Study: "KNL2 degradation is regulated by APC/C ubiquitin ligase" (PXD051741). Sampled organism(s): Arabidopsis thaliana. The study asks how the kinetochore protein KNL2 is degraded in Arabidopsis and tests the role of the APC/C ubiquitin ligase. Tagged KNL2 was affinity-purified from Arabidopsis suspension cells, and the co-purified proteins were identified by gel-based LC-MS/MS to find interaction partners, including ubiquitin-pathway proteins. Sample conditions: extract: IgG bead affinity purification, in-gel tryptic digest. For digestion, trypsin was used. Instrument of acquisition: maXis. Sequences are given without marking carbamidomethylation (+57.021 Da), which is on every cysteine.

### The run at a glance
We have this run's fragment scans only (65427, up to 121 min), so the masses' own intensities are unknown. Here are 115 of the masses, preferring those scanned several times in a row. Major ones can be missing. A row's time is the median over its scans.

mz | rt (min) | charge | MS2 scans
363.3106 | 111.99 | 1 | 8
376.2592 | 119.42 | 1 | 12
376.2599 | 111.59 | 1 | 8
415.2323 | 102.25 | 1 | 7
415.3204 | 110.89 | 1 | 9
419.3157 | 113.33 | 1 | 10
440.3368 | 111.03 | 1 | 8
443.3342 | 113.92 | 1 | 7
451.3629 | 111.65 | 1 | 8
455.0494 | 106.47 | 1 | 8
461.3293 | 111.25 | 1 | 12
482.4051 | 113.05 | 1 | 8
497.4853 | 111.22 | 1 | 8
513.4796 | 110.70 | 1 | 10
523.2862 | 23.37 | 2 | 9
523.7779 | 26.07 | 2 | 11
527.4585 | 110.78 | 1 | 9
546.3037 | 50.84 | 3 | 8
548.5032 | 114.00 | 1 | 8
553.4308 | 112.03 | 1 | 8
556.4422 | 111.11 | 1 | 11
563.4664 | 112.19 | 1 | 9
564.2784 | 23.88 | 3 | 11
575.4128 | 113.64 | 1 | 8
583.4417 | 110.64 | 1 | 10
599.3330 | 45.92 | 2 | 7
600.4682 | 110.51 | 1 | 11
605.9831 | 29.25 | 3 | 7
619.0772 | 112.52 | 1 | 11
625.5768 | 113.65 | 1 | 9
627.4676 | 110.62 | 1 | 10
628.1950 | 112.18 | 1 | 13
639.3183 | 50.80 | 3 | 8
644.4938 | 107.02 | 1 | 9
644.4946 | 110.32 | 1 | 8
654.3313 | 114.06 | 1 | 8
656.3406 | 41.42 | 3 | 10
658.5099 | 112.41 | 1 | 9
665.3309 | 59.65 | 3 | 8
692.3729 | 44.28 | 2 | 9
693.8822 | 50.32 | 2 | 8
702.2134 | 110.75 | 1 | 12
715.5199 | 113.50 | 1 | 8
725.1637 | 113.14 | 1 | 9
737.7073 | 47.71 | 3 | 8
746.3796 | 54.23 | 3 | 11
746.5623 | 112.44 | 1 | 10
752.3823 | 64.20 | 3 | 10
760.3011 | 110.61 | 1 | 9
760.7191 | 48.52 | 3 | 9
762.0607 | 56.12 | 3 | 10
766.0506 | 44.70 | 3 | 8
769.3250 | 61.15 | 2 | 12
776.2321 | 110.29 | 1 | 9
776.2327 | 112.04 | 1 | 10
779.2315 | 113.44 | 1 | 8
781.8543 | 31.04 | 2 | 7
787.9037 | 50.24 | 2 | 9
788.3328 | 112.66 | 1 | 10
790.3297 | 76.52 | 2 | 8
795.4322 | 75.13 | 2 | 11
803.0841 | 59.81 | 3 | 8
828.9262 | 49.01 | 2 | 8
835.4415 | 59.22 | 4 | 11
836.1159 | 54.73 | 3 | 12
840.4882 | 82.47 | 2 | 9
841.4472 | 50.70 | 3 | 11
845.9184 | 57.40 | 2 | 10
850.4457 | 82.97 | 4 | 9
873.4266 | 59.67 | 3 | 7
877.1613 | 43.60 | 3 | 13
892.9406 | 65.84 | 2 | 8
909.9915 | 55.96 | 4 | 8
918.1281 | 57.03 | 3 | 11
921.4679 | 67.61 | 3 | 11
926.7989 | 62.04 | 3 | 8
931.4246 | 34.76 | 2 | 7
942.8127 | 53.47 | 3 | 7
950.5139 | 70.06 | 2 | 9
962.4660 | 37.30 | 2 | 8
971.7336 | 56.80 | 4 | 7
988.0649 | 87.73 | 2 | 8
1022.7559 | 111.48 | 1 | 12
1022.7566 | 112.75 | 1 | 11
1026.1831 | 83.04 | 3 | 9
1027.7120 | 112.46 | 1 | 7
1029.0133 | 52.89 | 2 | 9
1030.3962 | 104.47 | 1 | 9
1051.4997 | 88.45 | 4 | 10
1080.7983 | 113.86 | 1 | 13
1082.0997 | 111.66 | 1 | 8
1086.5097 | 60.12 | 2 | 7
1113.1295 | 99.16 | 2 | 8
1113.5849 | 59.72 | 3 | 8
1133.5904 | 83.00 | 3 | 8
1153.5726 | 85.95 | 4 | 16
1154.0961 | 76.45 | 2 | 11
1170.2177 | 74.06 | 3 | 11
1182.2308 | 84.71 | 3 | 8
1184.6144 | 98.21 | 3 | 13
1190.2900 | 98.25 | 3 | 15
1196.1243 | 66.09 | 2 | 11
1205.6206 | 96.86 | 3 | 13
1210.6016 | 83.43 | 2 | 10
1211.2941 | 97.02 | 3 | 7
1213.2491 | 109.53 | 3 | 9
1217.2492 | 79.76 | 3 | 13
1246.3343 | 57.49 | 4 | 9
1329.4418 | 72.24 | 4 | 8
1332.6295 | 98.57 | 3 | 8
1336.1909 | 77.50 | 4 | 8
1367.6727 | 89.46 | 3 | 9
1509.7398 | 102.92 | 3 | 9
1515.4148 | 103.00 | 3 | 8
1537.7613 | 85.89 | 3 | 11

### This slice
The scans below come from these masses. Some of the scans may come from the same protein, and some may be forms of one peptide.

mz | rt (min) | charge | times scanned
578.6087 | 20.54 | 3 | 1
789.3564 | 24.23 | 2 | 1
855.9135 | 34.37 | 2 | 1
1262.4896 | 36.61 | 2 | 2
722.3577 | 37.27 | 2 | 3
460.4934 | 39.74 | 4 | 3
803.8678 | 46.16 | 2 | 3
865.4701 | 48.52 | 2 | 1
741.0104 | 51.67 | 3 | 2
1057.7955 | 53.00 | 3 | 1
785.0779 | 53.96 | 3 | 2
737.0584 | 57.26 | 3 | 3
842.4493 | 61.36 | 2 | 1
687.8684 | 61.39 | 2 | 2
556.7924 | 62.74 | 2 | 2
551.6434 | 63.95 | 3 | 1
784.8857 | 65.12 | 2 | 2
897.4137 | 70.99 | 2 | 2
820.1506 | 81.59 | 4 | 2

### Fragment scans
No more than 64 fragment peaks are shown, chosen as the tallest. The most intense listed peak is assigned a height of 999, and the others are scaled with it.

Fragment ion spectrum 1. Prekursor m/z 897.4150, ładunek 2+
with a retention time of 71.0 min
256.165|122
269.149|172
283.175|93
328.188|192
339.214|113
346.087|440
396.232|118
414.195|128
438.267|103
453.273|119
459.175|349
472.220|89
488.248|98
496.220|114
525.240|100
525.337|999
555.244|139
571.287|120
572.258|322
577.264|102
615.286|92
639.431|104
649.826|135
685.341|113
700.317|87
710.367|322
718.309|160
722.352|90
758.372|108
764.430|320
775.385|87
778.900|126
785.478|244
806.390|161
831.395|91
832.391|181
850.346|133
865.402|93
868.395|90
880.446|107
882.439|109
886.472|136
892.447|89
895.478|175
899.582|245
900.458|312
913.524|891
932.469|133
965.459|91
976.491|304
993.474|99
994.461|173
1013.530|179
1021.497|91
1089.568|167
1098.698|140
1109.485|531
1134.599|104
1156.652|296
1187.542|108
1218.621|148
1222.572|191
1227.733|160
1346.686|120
Sequences that fit: {"DDDLLLDYLNEDGQR": "firm"}
From: DNA topoisomerase 2 (TOP2, P30182)
What each peak is:
346.087 b3
459.175 b4
555.244 y9++
572.258 b5
685.341 b6
718.309 y6
831.395 y7
994.461 y8
1109.485 y9
1222.572 y10

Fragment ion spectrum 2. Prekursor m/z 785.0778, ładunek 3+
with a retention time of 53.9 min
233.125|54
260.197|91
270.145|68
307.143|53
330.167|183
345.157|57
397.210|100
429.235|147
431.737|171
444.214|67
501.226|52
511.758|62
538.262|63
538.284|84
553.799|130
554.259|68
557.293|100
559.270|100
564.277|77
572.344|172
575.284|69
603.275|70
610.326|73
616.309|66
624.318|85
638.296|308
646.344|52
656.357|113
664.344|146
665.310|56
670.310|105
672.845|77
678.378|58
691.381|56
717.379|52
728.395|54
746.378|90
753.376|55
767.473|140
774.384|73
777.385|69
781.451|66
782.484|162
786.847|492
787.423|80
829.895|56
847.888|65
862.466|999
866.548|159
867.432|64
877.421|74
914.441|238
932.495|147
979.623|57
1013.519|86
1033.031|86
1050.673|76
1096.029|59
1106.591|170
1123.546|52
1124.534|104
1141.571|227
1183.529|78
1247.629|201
Sequences that fit: {"VTSPILHDNVGNPFPGGLYDLK": "tentative"}
From: DNA-directed RNA polymerase I subunit 1 (NRPA1, Q9SVY0), if the peptide is right
What each peak is:
260.197 y2
270.145 b3-H2O
431.737 y8++
538.284 y4
553.799 y10++
603.275 internal-PGGLYD
624.318 b12++
664.344 b13-NH3++
672.845 b13++
746.378 b14++
862.466 y8
1106.591 y10
1247.629 b12

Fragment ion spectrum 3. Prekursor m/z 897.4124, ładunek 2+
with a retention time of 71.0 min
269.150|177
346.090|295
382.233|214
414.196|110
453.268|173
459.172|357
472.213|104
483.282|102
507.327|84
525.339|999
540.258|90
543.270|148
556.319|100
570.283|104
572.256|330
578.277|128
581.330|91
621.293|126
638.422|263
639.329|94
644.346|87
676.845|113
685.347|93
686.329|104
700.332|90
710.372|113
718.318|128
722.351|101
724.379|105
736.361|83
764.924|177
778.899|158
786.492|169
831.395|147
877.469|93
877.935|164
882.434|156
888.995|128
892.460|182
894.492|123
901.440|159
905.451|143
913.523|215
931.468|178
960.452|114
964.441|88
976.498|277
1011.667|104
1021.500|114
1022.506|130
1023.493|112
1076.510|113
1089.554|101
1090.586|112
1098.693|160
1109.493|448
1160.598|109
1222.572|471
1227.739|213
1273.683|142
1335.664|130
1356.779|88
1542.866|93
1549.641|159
The same precursor as scan 1 and at about the same time. Recurring here: scan 1's b3, b4, b5, b6, y6, y7, y9 and y10.
Sequences that fit: {"DDDLLLDYLNEDGQR": "good"}
From: DNA topoisomerase 2 (TOP2, P30182)
What each peak is:
346.090 b3
459.172 b4
572.256 b5
685.347 b6
718.318 y6
831.395 y7
1076.510 b9
1109.493 y9
1222.572 y10
1335.664 y11

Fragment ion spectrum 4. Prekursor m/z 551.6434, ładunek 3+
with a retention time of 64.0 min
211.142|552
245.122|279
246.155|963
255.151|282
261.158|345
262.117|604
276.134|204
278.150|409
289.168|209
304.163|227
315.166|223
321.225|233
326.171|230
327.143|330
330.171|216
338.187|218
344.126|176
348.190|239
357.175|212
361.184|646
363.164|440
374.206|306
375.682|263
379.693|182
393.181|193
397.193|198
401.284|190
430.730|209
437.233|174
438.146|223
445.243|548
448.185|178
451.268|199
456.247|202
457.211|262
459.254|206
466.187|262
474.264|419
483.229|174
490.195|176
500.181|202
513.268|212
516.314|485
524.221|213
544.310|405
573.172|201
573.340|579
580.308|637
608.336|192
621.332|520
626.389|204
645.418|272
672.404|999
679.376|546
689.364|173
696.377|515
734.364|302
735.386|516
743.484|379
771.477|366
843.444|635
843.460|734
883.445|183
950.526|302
Sequences that fit: {"KPLYAVVFNFLDAR": "firm"}
From: Polycomb group protein FERTILIZATION-INDEPENDENT ENDOSPERM (FIE, Q9LT47)
What each peak is:
246.155 y2
321.225 b3-H2O
348.190 internal-LYA
361.184 y3
374.206 internal-PLY
445.243 internal-PLYA
451.268 b8-NH3++
474.264 y4
544.310 internal-PLYAV
573.340 b5
621.332 y5
672.404 b6
735.386 y6
743.484 a7
771.477 b7

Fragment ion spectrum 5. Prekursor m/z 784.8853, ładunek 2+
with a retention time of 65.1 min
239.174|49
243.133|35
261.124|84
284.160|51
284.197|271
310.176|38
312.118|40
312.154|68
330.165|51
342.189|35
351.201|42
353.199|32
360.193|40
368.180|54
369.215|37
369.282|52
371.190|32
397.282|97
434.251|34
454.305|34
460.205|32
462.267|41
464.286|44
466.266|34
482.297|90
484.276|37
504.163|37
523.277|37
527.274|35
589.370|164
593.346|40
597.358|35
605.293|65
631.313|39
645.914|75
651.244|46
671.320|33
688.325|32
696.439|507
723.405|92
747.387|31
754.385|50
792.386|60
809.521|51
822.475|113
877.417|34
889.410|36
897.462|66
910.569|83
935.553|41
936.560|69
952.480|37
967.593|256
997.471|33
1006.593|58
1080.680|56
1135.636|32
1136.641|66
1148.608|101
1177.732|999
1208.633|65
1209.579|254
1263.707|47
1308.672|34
Sequences that fit: {"YPVPMCDIWFIK": "good"}
From: Polycomb group protein FERTILIZATION-INDEPENDENT ENDOSPERM (FIE, Q9LT47)
What each peak is:
261.124 b2
360.193 b3
593.346 y4
605.293 y9++
1209.579 y9

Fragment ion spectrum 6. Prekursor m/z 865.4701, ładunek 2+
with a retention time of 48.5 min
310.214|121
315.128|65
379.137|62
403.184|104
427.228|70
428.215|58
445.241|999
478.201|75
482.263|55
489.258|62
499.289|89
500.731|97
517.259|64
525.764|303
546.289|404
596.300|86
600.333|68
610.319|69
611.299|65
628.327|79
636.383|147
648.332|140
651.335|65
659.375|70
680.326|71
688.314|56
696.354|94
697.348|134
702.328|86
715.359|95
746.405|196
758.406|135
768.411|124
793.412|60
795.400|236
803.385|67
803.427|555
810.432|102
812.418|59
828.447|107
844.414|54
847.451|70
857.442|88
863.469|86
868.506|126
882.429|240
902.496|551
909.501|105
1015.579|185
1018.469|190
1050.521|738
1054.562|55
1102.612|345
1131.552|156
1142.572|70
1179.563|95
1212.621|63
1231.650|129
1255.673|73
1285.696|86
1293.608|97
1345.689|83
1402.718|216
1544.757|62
Sequences that fit: {"ITLGNESIVGSLTPSNK": "firm"}
From: Polycomb group protein FERTILIZATION-INDEPENDENT ENDOSPERM (FIE, Q9LT47)
What each peak is:
310.214 b3-H2O
427.228 y4-H2O
428.215 y4-NH3
445.241 y4
482.263 b5-NH3
499.289 b5
546.289 y5
600.333 a6
610.319 b6-H2O
611.299 b6-NH3
628.327 b6
659.375 y6
697.348 b7-H2O
715.359 b7
746.405 y7
758.406 y15++
803.427 y8
810.432 b8-H2O
828.447 b8
902.496 y9
909.501 b9-H2O
1015.579 y10
1102.612 y11
1231.650 y12
1285.696 b13
1345.689 y13
1402.718 y14

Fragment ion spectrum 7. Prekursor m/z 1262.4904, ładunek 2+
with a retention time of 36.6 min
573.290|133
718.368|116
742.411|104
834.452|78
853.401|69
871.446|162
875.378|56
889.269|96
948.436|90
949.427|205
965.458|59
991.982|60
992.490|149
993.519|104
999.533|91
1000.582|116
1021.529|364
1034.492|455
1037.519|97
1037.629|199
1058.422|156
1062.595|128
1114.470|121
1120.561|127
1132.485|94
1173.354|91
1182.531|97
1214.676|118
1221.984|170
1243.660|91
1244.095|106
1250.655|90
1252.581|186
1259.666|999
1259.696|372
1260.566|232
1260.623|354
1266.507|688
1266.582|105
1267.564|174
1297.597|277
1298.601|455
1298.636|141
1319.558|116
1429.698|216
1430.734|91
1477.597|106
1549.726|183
Sequences that fit: {"QNEDDGDDDGEGTEVDDLGSDAQK": "tentative"}
From: DNA-directed RNA polymerase I subunit 1 (NRPA1, Q9SVY0), if the peptide is right
What each peak is:
718.368 y7
889.269 b8
948.436 y9
1173.354 b11-NH3
1260.566 y12-NH3

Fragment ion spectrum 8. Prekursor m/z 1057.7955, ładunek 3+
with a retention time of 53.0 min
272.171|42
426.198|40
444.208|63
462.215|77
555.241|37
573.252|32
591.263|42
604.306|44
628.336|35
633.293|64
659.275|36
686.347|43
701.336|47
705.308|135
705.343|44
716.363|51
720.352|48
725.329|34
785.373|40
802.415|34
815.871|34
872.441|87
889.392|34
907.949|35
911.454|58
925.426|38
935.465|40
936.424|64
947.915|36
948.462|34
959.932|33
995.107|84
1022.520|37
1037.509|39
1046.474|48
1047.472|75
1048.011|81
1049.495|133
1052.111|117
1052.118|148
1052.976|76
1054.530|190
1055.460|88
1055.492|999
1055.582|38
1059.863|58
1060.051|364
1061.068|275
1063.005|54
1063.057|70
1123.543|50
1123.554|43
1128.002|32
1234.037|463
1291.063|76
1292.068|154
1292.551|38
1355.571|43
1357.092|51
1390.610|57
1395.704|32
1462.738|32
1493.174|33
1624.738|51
Sequences that fit: {"STSSVENPDGFDDSGIDALSEVEDGDKETR": "tentative"}
From: DNA-directed RNA polymerase I subunit 1 (NRPA1, Q9SVY0), if the peptide is right
What each peak is:
444.208 b5-H2O
462.215 b5
573.252 b6-H2O
591.263 b6
705.308 b7
705.343 y6
959.932 y18-NH3++
995.107 y28+++
1052.118 prec-NH3+++
1128.002 y21++
1234.037 y23++
1291.063 y24++
1355.571 y25++

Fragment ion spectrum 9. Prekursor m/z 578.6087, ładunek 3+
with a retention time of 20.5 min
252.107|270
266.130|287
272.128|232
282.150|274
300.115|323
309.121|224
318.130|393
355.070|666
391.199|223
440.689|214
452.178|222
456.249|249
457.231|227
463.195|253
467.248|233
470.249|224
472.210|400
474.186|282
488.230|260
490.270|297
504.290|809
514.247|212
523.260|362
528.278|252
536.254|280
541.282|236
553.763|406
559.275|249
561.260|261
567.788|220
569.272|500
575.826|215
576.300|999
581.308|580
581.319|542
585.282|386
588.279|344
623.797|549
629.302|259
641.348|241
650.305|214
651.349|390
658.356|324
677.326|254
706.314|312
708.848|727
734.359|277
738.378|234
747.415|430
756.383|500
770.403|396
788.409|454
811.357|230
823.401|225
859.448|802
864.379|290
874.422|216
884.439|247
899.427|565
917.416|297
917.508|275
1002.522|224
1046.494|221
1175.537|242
Sequences that fit: {"STEVAAEFEEHNSKR": "firm"}
From: DNA-directed RNA polymerase I subunit 1 (NRPA1, Q9SVY0)
What each peak is:
300.115 b3-H2O
318.130 b3
488.230 b5
504.290 y4
559.275 b6
588.279 y9++
623.797 y10++
641.348 y5
650.305 y11-H2O++
708.848 y12++
770.403 y6
899.427 y7
1046.494 y8
1175.537 y9

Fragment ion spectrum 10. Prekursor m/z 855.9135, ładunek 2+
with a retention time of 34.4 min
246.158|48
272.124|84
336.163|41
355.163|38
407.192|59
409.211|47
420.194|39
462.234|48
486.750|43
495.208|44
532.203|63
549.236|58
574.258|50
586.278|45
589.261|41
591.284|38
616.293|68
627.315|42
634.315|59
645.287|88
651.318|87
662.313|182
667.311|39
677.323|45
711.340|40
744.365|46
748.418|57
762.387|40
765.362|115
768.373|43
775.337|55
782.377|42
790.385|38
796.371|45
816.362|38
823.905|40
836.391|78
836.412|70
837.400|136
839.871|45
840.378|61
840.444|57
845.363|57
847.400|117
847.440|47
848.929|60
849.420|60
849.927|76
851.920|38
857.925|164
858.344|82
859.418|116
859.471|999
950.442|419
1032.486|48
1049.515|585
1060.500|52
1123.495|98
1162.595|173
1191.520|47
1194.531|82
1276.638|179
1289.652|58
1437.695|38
Sequences that fit: {"AEAYNIVNANNQYAR": "firm"}
From: DNA-directed RNA polymerase I subunit 1 (NRPA1, Q9SVY0)
What each peak is:
246.158 y2
272.124 b3
462.234 internal-AYNI
532.203 b5-NH3
549.236 b5
634.315 a6
645.287 b6-NH3
651.318 y5
662.313 b6
765.362 y6
836.391 y7
847.400 prec-NH3++
950.442 y8
1032.486 y9-NH3
1049.515 y9
1060.500 b10
1162.595 y10
1276.638 y11

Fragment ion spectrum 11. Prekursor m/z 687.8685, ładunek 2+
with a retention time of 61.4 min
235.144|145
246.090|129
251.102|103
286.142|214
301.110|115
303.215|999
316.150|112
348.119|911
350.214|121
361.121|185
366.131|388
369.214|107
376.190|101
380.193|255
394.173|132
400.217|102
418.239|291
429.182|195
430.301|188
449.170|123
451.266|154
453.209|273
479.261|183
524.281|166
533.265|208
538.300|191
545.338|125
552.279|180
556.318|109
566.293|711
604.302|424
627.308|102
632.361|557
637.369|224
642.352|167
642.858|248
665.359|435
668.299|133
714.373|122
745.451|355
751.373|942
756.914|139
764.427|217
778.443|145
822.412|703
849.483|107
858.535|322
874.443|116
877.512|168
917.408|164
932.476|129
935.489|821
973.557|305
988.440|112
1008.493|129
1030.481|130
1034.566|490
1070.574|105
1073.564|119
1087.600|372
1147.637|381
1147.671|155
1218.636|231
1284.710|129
Sequences that fit: {"GVMNDLLSDGLLK": "firm"}
From: DNA-directed RNA polymerase I subunit 1 (NRPA1, Q9SVY0)
What each peak is:
430.301 y4
545.338 y5
632.361 y6
745.451 y7
858.535 y8
973.557 y9
1070.574 y10-NH3
1087.600 y10
1218.636 y11
Apparently also in the isolation window: DSYVSVEHLVLAFADDKR, 3+, precursor 688.69. Ions: y2 303.215, b3 366.131, y3 418.239, y4 533.265, y5 604.302, y6 751.373, y7 822.412, y8 935.489, b9 1030.481, y9 1034.566, y11 1284.710

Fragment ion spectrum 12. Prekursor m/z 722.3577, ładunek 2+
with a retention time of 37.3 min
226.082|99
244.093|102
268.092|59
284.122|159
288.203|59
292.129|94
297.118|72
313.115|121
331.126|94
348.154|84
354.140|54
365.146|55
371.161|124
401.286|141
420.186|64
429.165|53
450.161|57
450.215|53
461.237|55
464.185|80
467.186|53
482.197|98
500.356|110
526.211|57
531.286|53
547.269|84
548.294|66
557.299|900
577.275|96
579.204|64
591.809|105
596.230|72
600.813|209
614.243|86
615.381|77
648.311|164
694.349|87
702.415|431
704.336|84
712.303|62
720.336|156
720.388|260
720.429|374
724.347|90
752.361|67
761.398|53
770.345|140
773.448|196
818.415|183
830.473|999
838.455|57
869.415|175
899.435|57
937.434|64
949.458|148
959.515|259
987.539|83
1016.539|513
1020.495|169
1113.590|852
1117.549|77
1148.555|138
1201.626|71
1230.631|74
Sequences that fit: {"ENSPGEGASDVLLR": "firm"}
From: Polycomb group protein FERTILIZATION-INDEPENDENT ENDOSPERM (FIE, Q9LT47)
What each peak is:
226.082 b2-H2O
244.093 b2
284.122 internal-PGE
288.203 y2
313.115 b3-H2O
331.126 b3
401.286 y3
467.186 b5-H2O
500.356 y4
548.294 y11-H2O++
557.299 y11++
591.809 y12-H2O++
596.230 b6-H2O
600.813 y12++
614.243 b6
615.381 y5
702.415 y6
773.448 y7
830.473 y8
959.515 y9
1016.539 y10
1113.590 y11

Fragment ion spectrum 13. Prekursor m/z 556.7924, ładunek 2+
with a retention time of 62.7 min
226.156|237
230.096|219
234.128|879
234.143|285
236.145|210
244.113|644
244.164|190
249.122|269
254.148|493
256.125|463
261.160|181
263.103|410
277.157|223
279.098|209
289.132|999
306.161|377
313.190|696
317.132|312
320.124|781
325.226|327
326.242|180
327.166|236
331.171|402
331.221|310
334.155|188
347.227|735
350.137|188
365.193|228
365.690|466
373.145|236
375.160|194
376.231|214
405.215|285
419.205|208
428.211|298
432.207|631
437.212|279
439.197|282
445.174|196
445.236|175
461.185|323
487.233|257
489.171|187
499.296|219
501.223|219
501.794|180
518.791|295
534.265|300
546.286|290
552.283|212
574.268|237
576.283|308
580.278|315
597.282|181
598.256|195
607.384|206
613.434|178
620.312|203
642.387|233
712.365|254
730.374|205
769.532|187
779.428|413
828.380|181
Sequences that fit: {"WFGDFILSK": "good"}
From: Polycomb group protein FERTILIZATION-INDEPENDENT ENDOSPERM (FIE, Q9LT47)
What each peak is:
234.143 y2
306.161 a2
334.155 b2
347.227 y3
607.384 y5
779.428 y7

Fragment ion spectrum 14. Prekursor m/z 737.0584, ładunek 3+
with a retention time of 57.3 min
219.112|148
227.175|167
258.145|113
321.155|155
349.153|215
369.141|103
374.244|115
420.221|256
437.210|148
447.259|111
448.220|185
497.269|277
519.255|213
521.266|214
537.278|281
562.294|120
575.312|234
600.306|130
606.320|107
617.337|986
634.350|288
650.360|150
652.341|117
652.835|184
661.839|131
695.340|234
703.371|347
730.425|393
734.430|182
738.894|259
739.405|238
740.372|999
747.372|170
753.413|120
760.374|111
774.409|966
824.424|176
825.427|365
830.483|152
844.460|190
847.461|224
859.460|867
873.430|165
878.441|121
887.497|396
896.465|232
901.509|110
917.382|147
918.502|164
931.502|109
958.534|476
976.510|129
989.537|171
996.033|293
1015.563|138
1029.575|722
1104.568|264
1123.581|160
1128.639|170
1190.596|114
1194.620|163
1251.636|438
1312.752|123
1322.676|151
Sequences that fit: {"FATDDPHILLAQIAQQTAQK": "firm"}
From: DNA-directed RNA polymerase I subunit 1 (NRPA1, Q9SVY0)
What each peak is:
219.112 b2
258.145 y2-NH3
447.259 y4
562.294 b10++
575.312 y5
652.835 b12-H2O++
661.839 b12++
703.371 y6
774.409 y7
830.483 y15++
873.430 b16-NH3++
887.497 y8
996.033 y18++
1015.563 y9
1123.581 b10
1194.620 b11
1312.752 y12
1322.676 b12

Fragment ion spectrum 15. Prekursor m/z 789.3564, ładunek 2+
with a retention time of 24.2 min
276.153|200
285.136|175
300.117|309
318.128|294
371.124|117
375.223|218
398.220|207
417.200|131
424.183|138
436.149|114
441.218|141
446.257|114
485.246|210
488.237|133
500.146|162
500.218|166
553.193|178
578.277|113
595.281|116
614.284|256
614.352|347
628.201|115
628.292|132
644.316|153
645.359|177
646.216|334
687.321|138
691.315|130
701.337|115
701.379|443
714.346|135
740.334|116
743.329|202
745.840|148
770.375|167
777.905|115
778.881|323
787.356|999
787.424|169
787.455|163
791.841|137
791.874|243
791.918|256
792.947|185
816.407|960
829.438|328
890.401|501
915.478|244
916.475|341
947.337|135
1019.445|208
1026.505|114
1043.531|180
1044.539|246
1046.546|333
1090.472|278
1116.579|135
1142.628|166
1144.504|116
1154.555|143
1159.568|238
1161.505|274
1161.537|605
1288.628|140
Against scan 9, this peptide measures about 156.11 Da lighter. Shared peaks include that scan's b3 and b5. Shifted by that mass: that scan's y5 to 485.246 (y4 here), y6 to 614.284 (y5 here), y7 to 743.329 (y6 here), y8 to 890.401 (y7 here), y9 to 1019.445 (y8 here).
Sequences that fit: {"STEVAAEFEEHNSK": "firm"}
From: DNA-directed RNA polymerase I subunit 1 (NRPA1, Q9SVY0)
What each peak is:
300.117 b3-H2O
318.128 b3
417.200 b4
485.246 y4
488.237 b5
614.284 y5
743.329 y6
745.840 y13++
890.401 y7
1019.445 y8
1090.472 y9
1144.504 y10-NH3
1161.505 y10
Apparently also in the isolation window: EGDSM(ox)QVDSPAAVEK, 2+, precursor 789.85. Ions: y2 276.153, y3 375.223, y4 446.257, y6 614.352, y7 701.379, y8 816.407, y9 915.478, y10 1043.531

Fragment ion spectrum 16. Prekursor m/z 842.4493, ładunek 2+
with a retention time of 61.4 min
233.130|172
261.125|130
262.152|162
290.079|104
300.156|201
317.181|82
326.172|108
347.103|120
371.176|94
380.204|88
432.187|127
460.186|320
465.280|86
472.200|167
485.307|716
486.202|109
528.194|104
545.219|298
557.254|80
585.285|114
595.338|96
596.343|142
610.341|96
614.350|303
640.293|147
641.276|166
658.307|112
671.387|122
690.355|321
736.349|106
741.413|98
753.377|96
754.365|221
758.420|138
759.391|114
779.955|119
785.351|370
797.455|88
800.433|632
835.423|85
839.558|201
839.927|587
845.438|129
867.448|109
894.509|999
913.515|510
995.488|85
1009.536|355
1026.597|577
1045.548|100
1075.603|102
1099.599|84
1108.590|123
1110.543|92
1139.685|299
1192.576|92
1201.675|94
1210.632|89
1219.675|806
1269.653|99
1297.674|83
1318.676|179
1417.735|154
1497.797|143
Sequences that fit: {"SVDNEILLWEPQLK": "firm"}
From: Polycomb group protein FERTILIZATION-INDEPENDENT ENDOSPERM (FIE, Q9LT47)
What each peak is:
485.307 y4
528.194 b5-NH3
545.219 b5
596.343 y5-H2O
614.350 y5
640.293 b6-H2O
641.276 b6-NH3
658.307 b6
753.377 b7-H2O
754.365 b7-NH3
800.433 y6
867.448 b8-NH3
913.515 y7
1026.597 y8
1139.685 y9
1497.797 y12

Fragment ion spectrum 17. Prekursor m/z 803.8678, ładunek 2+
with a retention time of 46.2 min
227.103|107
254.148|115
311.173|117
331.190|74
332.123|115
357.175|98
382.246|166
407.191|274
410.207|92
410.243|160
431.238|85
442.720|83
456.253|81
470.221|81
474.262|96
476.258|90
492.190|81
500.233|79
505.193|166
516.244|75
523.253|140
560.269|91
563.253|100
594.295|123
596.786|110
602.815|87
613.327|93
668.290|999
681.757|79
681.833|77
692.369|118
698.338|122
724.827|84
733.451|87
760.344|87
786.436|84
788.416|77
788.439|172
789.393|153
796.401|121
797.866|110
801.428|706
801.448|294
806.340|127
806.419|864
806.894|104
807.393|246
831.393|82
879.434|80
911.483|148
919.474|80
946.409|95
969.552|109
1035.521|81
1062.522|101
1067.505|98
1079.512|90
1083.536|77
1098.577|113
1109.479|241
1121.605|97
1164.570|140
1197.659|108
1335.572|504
Sequences that fit: {"ASLPEYDAYESFSK": "good"}
From: MAK10 homologue (C24_LOCUS7557, A0A5S9WXP3)
What each peak is:
254.148 b3-H2O
407.191 y7-H2O++
505.193 internal-PEYD
668.290 y11++
724.827 y12++
760.344 y6
831.393 y7
946.409 y8
1109.479 y9
1335.572 y11

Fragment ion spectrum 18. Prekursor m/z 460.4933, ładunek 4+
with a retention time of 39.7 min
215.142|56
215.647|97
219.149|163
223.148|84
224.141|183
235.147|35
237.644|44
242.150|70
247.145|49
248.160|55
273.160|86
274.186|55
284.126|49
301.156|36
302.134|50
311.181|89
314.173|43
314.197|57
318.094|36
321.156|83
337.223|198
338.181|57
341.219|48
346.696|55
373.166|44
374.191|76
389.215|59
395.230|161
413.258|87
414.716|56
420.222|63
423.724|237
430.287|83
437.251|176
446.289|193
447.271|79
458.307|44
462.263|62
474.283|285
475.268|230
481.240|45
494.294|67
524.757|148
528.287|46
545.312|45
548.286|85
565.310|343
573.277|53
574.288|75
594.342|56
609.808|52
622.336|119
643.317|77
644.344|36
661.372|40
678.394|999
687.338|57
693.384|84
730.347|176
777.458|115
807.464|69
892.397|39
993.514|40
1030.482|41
Sequences that fit: {"GYRNLELFVRGTDGNK": "tentative"}
From: ACT domain-containing protein ACR9 (ACR9, O80644), if the peptide is right
What each peak is:
301.156 y3-NH3
374.191 y7++
414.716 b7-H2O++
423.724 b7++
609.808 y11-NH3++
644.344 b11-H2O++
730.347 y7-NH3
993.514 b8

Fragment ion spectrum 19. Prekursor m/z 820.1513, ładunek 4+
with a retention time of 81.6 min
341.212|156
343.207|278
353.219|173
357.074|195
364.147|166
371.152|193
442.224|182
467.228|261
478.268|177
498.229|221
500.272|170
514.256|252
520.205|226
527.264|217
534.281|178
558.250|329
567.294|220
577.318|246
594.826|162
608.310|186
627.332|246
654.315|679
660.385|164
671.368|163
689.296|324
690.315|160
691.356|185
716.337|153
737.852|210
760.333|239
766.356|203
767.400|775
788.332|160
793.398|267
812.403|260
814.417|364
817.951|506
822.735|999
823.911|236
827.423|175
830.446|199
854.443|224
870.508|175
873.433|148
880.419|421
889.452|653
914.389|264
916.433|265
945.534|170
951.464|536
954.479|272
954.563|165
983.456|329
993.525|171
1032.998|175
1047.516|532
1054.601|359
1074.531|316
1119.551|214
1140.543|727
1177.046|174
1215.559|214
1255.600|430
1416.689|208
Sequences that fit: {"DTFLDKDHFNQLLFSSGVTDMVLSTFSGR": "good"}
From: DNA-directed RNA polymerase I subunit 1 (NRPA1, Q9SVY0)
What each peak is:
364.147 b3
654.315 y6
737.852 b12++
767.400 y7
983.456 b17++
1032.998 b18++

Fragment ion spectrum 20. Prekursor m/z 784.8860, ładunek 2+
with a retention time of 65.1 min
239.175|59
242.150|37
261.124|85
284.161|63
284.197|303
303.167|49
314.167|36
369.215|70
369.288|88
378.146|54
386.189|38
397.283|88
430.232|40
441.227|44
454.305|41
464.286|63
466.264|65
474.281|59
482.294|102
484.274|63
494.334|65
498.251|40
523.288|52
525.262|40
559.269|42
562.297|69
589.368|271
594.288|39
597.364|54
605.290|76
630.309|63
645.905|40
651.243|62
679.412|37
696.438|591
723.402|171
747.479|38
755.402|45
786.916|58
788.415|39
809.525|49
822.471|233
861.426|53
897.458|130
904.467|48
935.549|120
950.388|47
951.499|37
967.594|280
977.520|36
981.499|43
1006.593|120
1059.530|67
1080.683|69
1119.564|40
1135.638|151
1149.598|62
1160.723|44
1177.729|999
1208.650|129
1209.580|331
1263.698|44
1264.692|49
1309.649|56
The same precursor as scan 5 and at about the same time. Shared peaks include scan 5's b2, y9 and y9++.
Sequences that fit: {"YPVPMCDIWFIK": "good"}
From: Polycomb group protein FERTILIZATION-INDEPENDENT ENDOSPERM (FIE, Q9LT47)
What each peak is:
261.124 b2
605.290 y9++
981.499 y7
1209.580 y9

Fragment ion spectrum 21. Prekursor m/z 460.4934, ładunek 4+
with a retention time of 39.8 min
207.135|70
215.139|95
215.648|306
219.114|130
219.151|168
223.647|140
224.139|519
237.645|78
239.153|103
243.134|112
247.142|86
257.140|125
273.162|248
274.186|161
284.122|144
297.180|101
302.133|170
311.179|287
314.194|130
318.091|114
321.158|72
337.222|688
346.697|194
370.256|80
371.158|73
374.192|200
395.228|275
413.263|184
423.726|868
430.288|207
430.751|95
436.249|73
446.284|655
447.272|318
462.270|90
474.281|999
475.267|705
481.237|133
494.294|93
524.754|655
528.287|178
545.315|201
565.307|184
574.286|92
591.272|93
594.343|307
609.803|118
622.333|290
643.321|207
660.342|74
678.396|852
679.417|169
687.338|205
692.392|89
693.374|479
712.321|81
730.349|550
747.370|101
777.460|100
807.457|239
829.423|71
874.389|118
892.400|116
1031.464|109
Sequences that fit: {"GYRNLELFVRGTDGNK": "tentative"}
From: ACT domain-containing protein ACR9 (ACR9, O80644), if the peptide is right
What each peak is:
374.192 y7++
423.726 b7++
591.272 y6
609.803 y11-NH3++
730.349 y7-NH3
747.370 y7
829.423 b7-NH3

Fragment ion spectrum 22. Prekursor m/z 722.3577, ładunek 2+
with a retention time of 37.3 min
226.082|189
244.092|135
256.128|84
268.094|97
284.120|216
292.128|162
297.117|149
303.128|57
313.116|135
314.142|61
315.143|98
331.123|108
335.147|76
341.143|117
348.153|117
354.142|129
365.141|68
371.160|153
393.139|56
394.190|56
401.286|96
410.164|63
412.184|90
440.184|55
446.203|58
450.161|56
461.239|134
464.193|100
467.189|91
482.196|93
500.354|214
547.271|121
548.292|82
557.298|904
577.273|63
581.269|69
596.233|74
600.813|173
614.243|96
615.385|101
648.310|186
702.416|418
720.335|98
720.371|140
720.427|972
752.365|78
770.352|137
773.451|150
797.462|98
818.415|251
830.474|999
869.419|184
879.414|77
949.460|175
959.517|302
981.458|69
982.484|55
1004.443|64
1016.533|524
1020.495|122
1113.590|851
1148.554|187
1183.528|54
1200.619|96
Same precursor as scan 12 and at about the same time. The peaks in common include scan 12's y6, y7, y8, y9, y10, y11, y11++ and y12++.
Sequences that fit: {"ENSPGEGASDVLLR": "firm"}
From: Polycomb group protein FERTILIZATION-INDEPENDENT ENDOSPERM (FIE, Q9LT47)
What each peak is:
226.082 b2-H2O
244.092 b2
303.128 a3
313.116 b3-H2O
331.123 b3
341.143 internal-PGEG
401.286 y3
410.164 b4-H2O
412.184 internal-PGEGA
467.189 b5-H2O
500.354 y4
548.292 y11-H2O++
557.298 y11++
596.233 b6-H2O
600.813 y12++
614.243 b6
615.385 y5
702.416 y6
773.451 y7
830.474 y8
959.517 y9
1016.533 y10
1113.590 y11
1200.619 y12

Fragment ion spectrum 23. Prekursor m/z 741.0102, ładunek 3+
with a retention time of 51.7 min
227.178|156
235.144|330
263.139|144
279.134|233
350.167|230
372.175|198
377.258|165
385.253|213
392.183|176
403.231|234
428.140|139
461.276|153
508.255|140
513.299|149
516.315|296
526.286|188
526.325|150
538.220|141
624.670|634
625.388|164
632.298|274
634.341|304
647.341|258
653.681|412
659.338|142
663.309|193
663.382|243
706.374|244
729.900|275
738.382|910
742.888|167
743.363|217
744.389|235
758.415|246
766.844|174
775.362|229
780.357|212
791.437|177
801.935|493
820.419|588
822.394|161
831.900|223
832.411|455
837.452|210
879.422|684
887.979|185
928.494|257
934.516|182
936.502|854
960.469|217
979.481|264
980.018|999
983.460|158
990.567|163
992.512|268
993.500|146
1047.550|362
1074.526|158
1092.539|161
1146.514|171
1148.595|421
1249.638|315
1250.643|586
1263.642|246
Sequences that fit: {"DADGSIIQFQYGEDGVDVHR": "good"}
From: DNA-directed RNA polymerase I subunit 1 (NRPA1, Q9SVY0)
What each peak is:
428.140 b5-H2O
508.255 y4-H2O
766.844 y13-NH3++
775.362 y13++
780.357 y7-NH3
831.900 y14++
879.422 y15-H2O++
960.469 y17++
983.460 y9
1146.514 y10

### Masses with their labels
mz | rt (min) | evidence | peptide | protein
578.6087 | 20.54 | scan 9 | STEVAAEFEEHNSKR | NRPA1
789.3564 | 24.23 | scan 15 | STEVAAEFEEHNSK | NRPA1
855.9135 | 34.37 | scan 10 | AEAYNIVNANNQYAR | NRPA1
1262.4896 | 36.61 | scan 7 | QNEDDGDDDGEGTEVDDLGSDAQK (uncertain) | NRPA1, if the peptide is right
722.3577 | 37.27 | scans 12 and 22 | ENSPGEGASDVLLR | FIE
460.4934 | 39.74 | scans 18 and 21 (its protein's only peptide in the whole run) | GYRNLELFVRGTDGNK (uncertain) | ACR9, if the peptide is right (rests on one peptide)
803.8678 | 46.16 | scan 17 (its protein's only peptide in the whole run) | ASLPEYDAYESFSK | MAK10 homologue (A0A5S9WXP3) (rests on one peptide)
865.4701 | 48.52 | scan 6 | ITLGNESIVGSLTPSNK | FIE
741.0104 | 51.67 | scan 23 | DADGSIIQFQYGEDGVDVHR | NRPA1
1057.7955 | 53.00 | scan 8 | STSSVENPDGFDDSGIDALSEVEDGDKETR (uncertain) | NRPA1, if the peptide is right
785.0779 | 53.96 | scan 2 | VTSPILHDNVGNPFPGGLYDLK (uncertain) | NRPA1, if the peptide is right
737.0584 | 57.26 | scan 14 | FATDDPHILLAQIAQQTAQK | NRPA1
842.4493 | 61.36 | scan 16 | SVDNEILLWEPQLK | FIE
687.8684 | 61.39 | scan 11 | GVMNDLLSDGLLK | NRPA1
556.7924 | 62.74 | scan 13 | WFGDFILSK | FIE
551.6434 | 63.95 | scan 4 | KPLYAVVFNFLDAR | FIE
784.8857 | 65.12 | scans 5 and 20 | YPVPMCDIWFIK | FIE
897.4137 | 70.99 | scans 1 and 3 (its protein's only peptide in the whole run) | DDDLLLDYLNEDGQR | TOP2 (rests on one peptide)
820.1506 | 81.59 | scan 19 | DTFLDKDHFNQLLFSSGVTDMVLSTFSGR | NRPA1

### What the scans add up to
- Scans 4, 5, 6, 12, 13, 16, 20 and 22: 6 peptides of Polycomb group protein FERTILIZATION-INDEPENDENT ENDOSPERM (FIE, Q9LT47). These scans cover residues 4-20, 34-47 and 248-296 of its 369 residues.
- Scans 9, 10, 11, 14, 15, 19 and 23: 7 peptides of DNA-directed RNA polymerase I subunit 1 (NRPA1, Q9SVY0). These scans cover residues 286-300, 620-634, 659-687, 919-931, 1053-1072 and 1461-1480 of its 1670 residues. Scans 2, 7 and 8 may belong here too.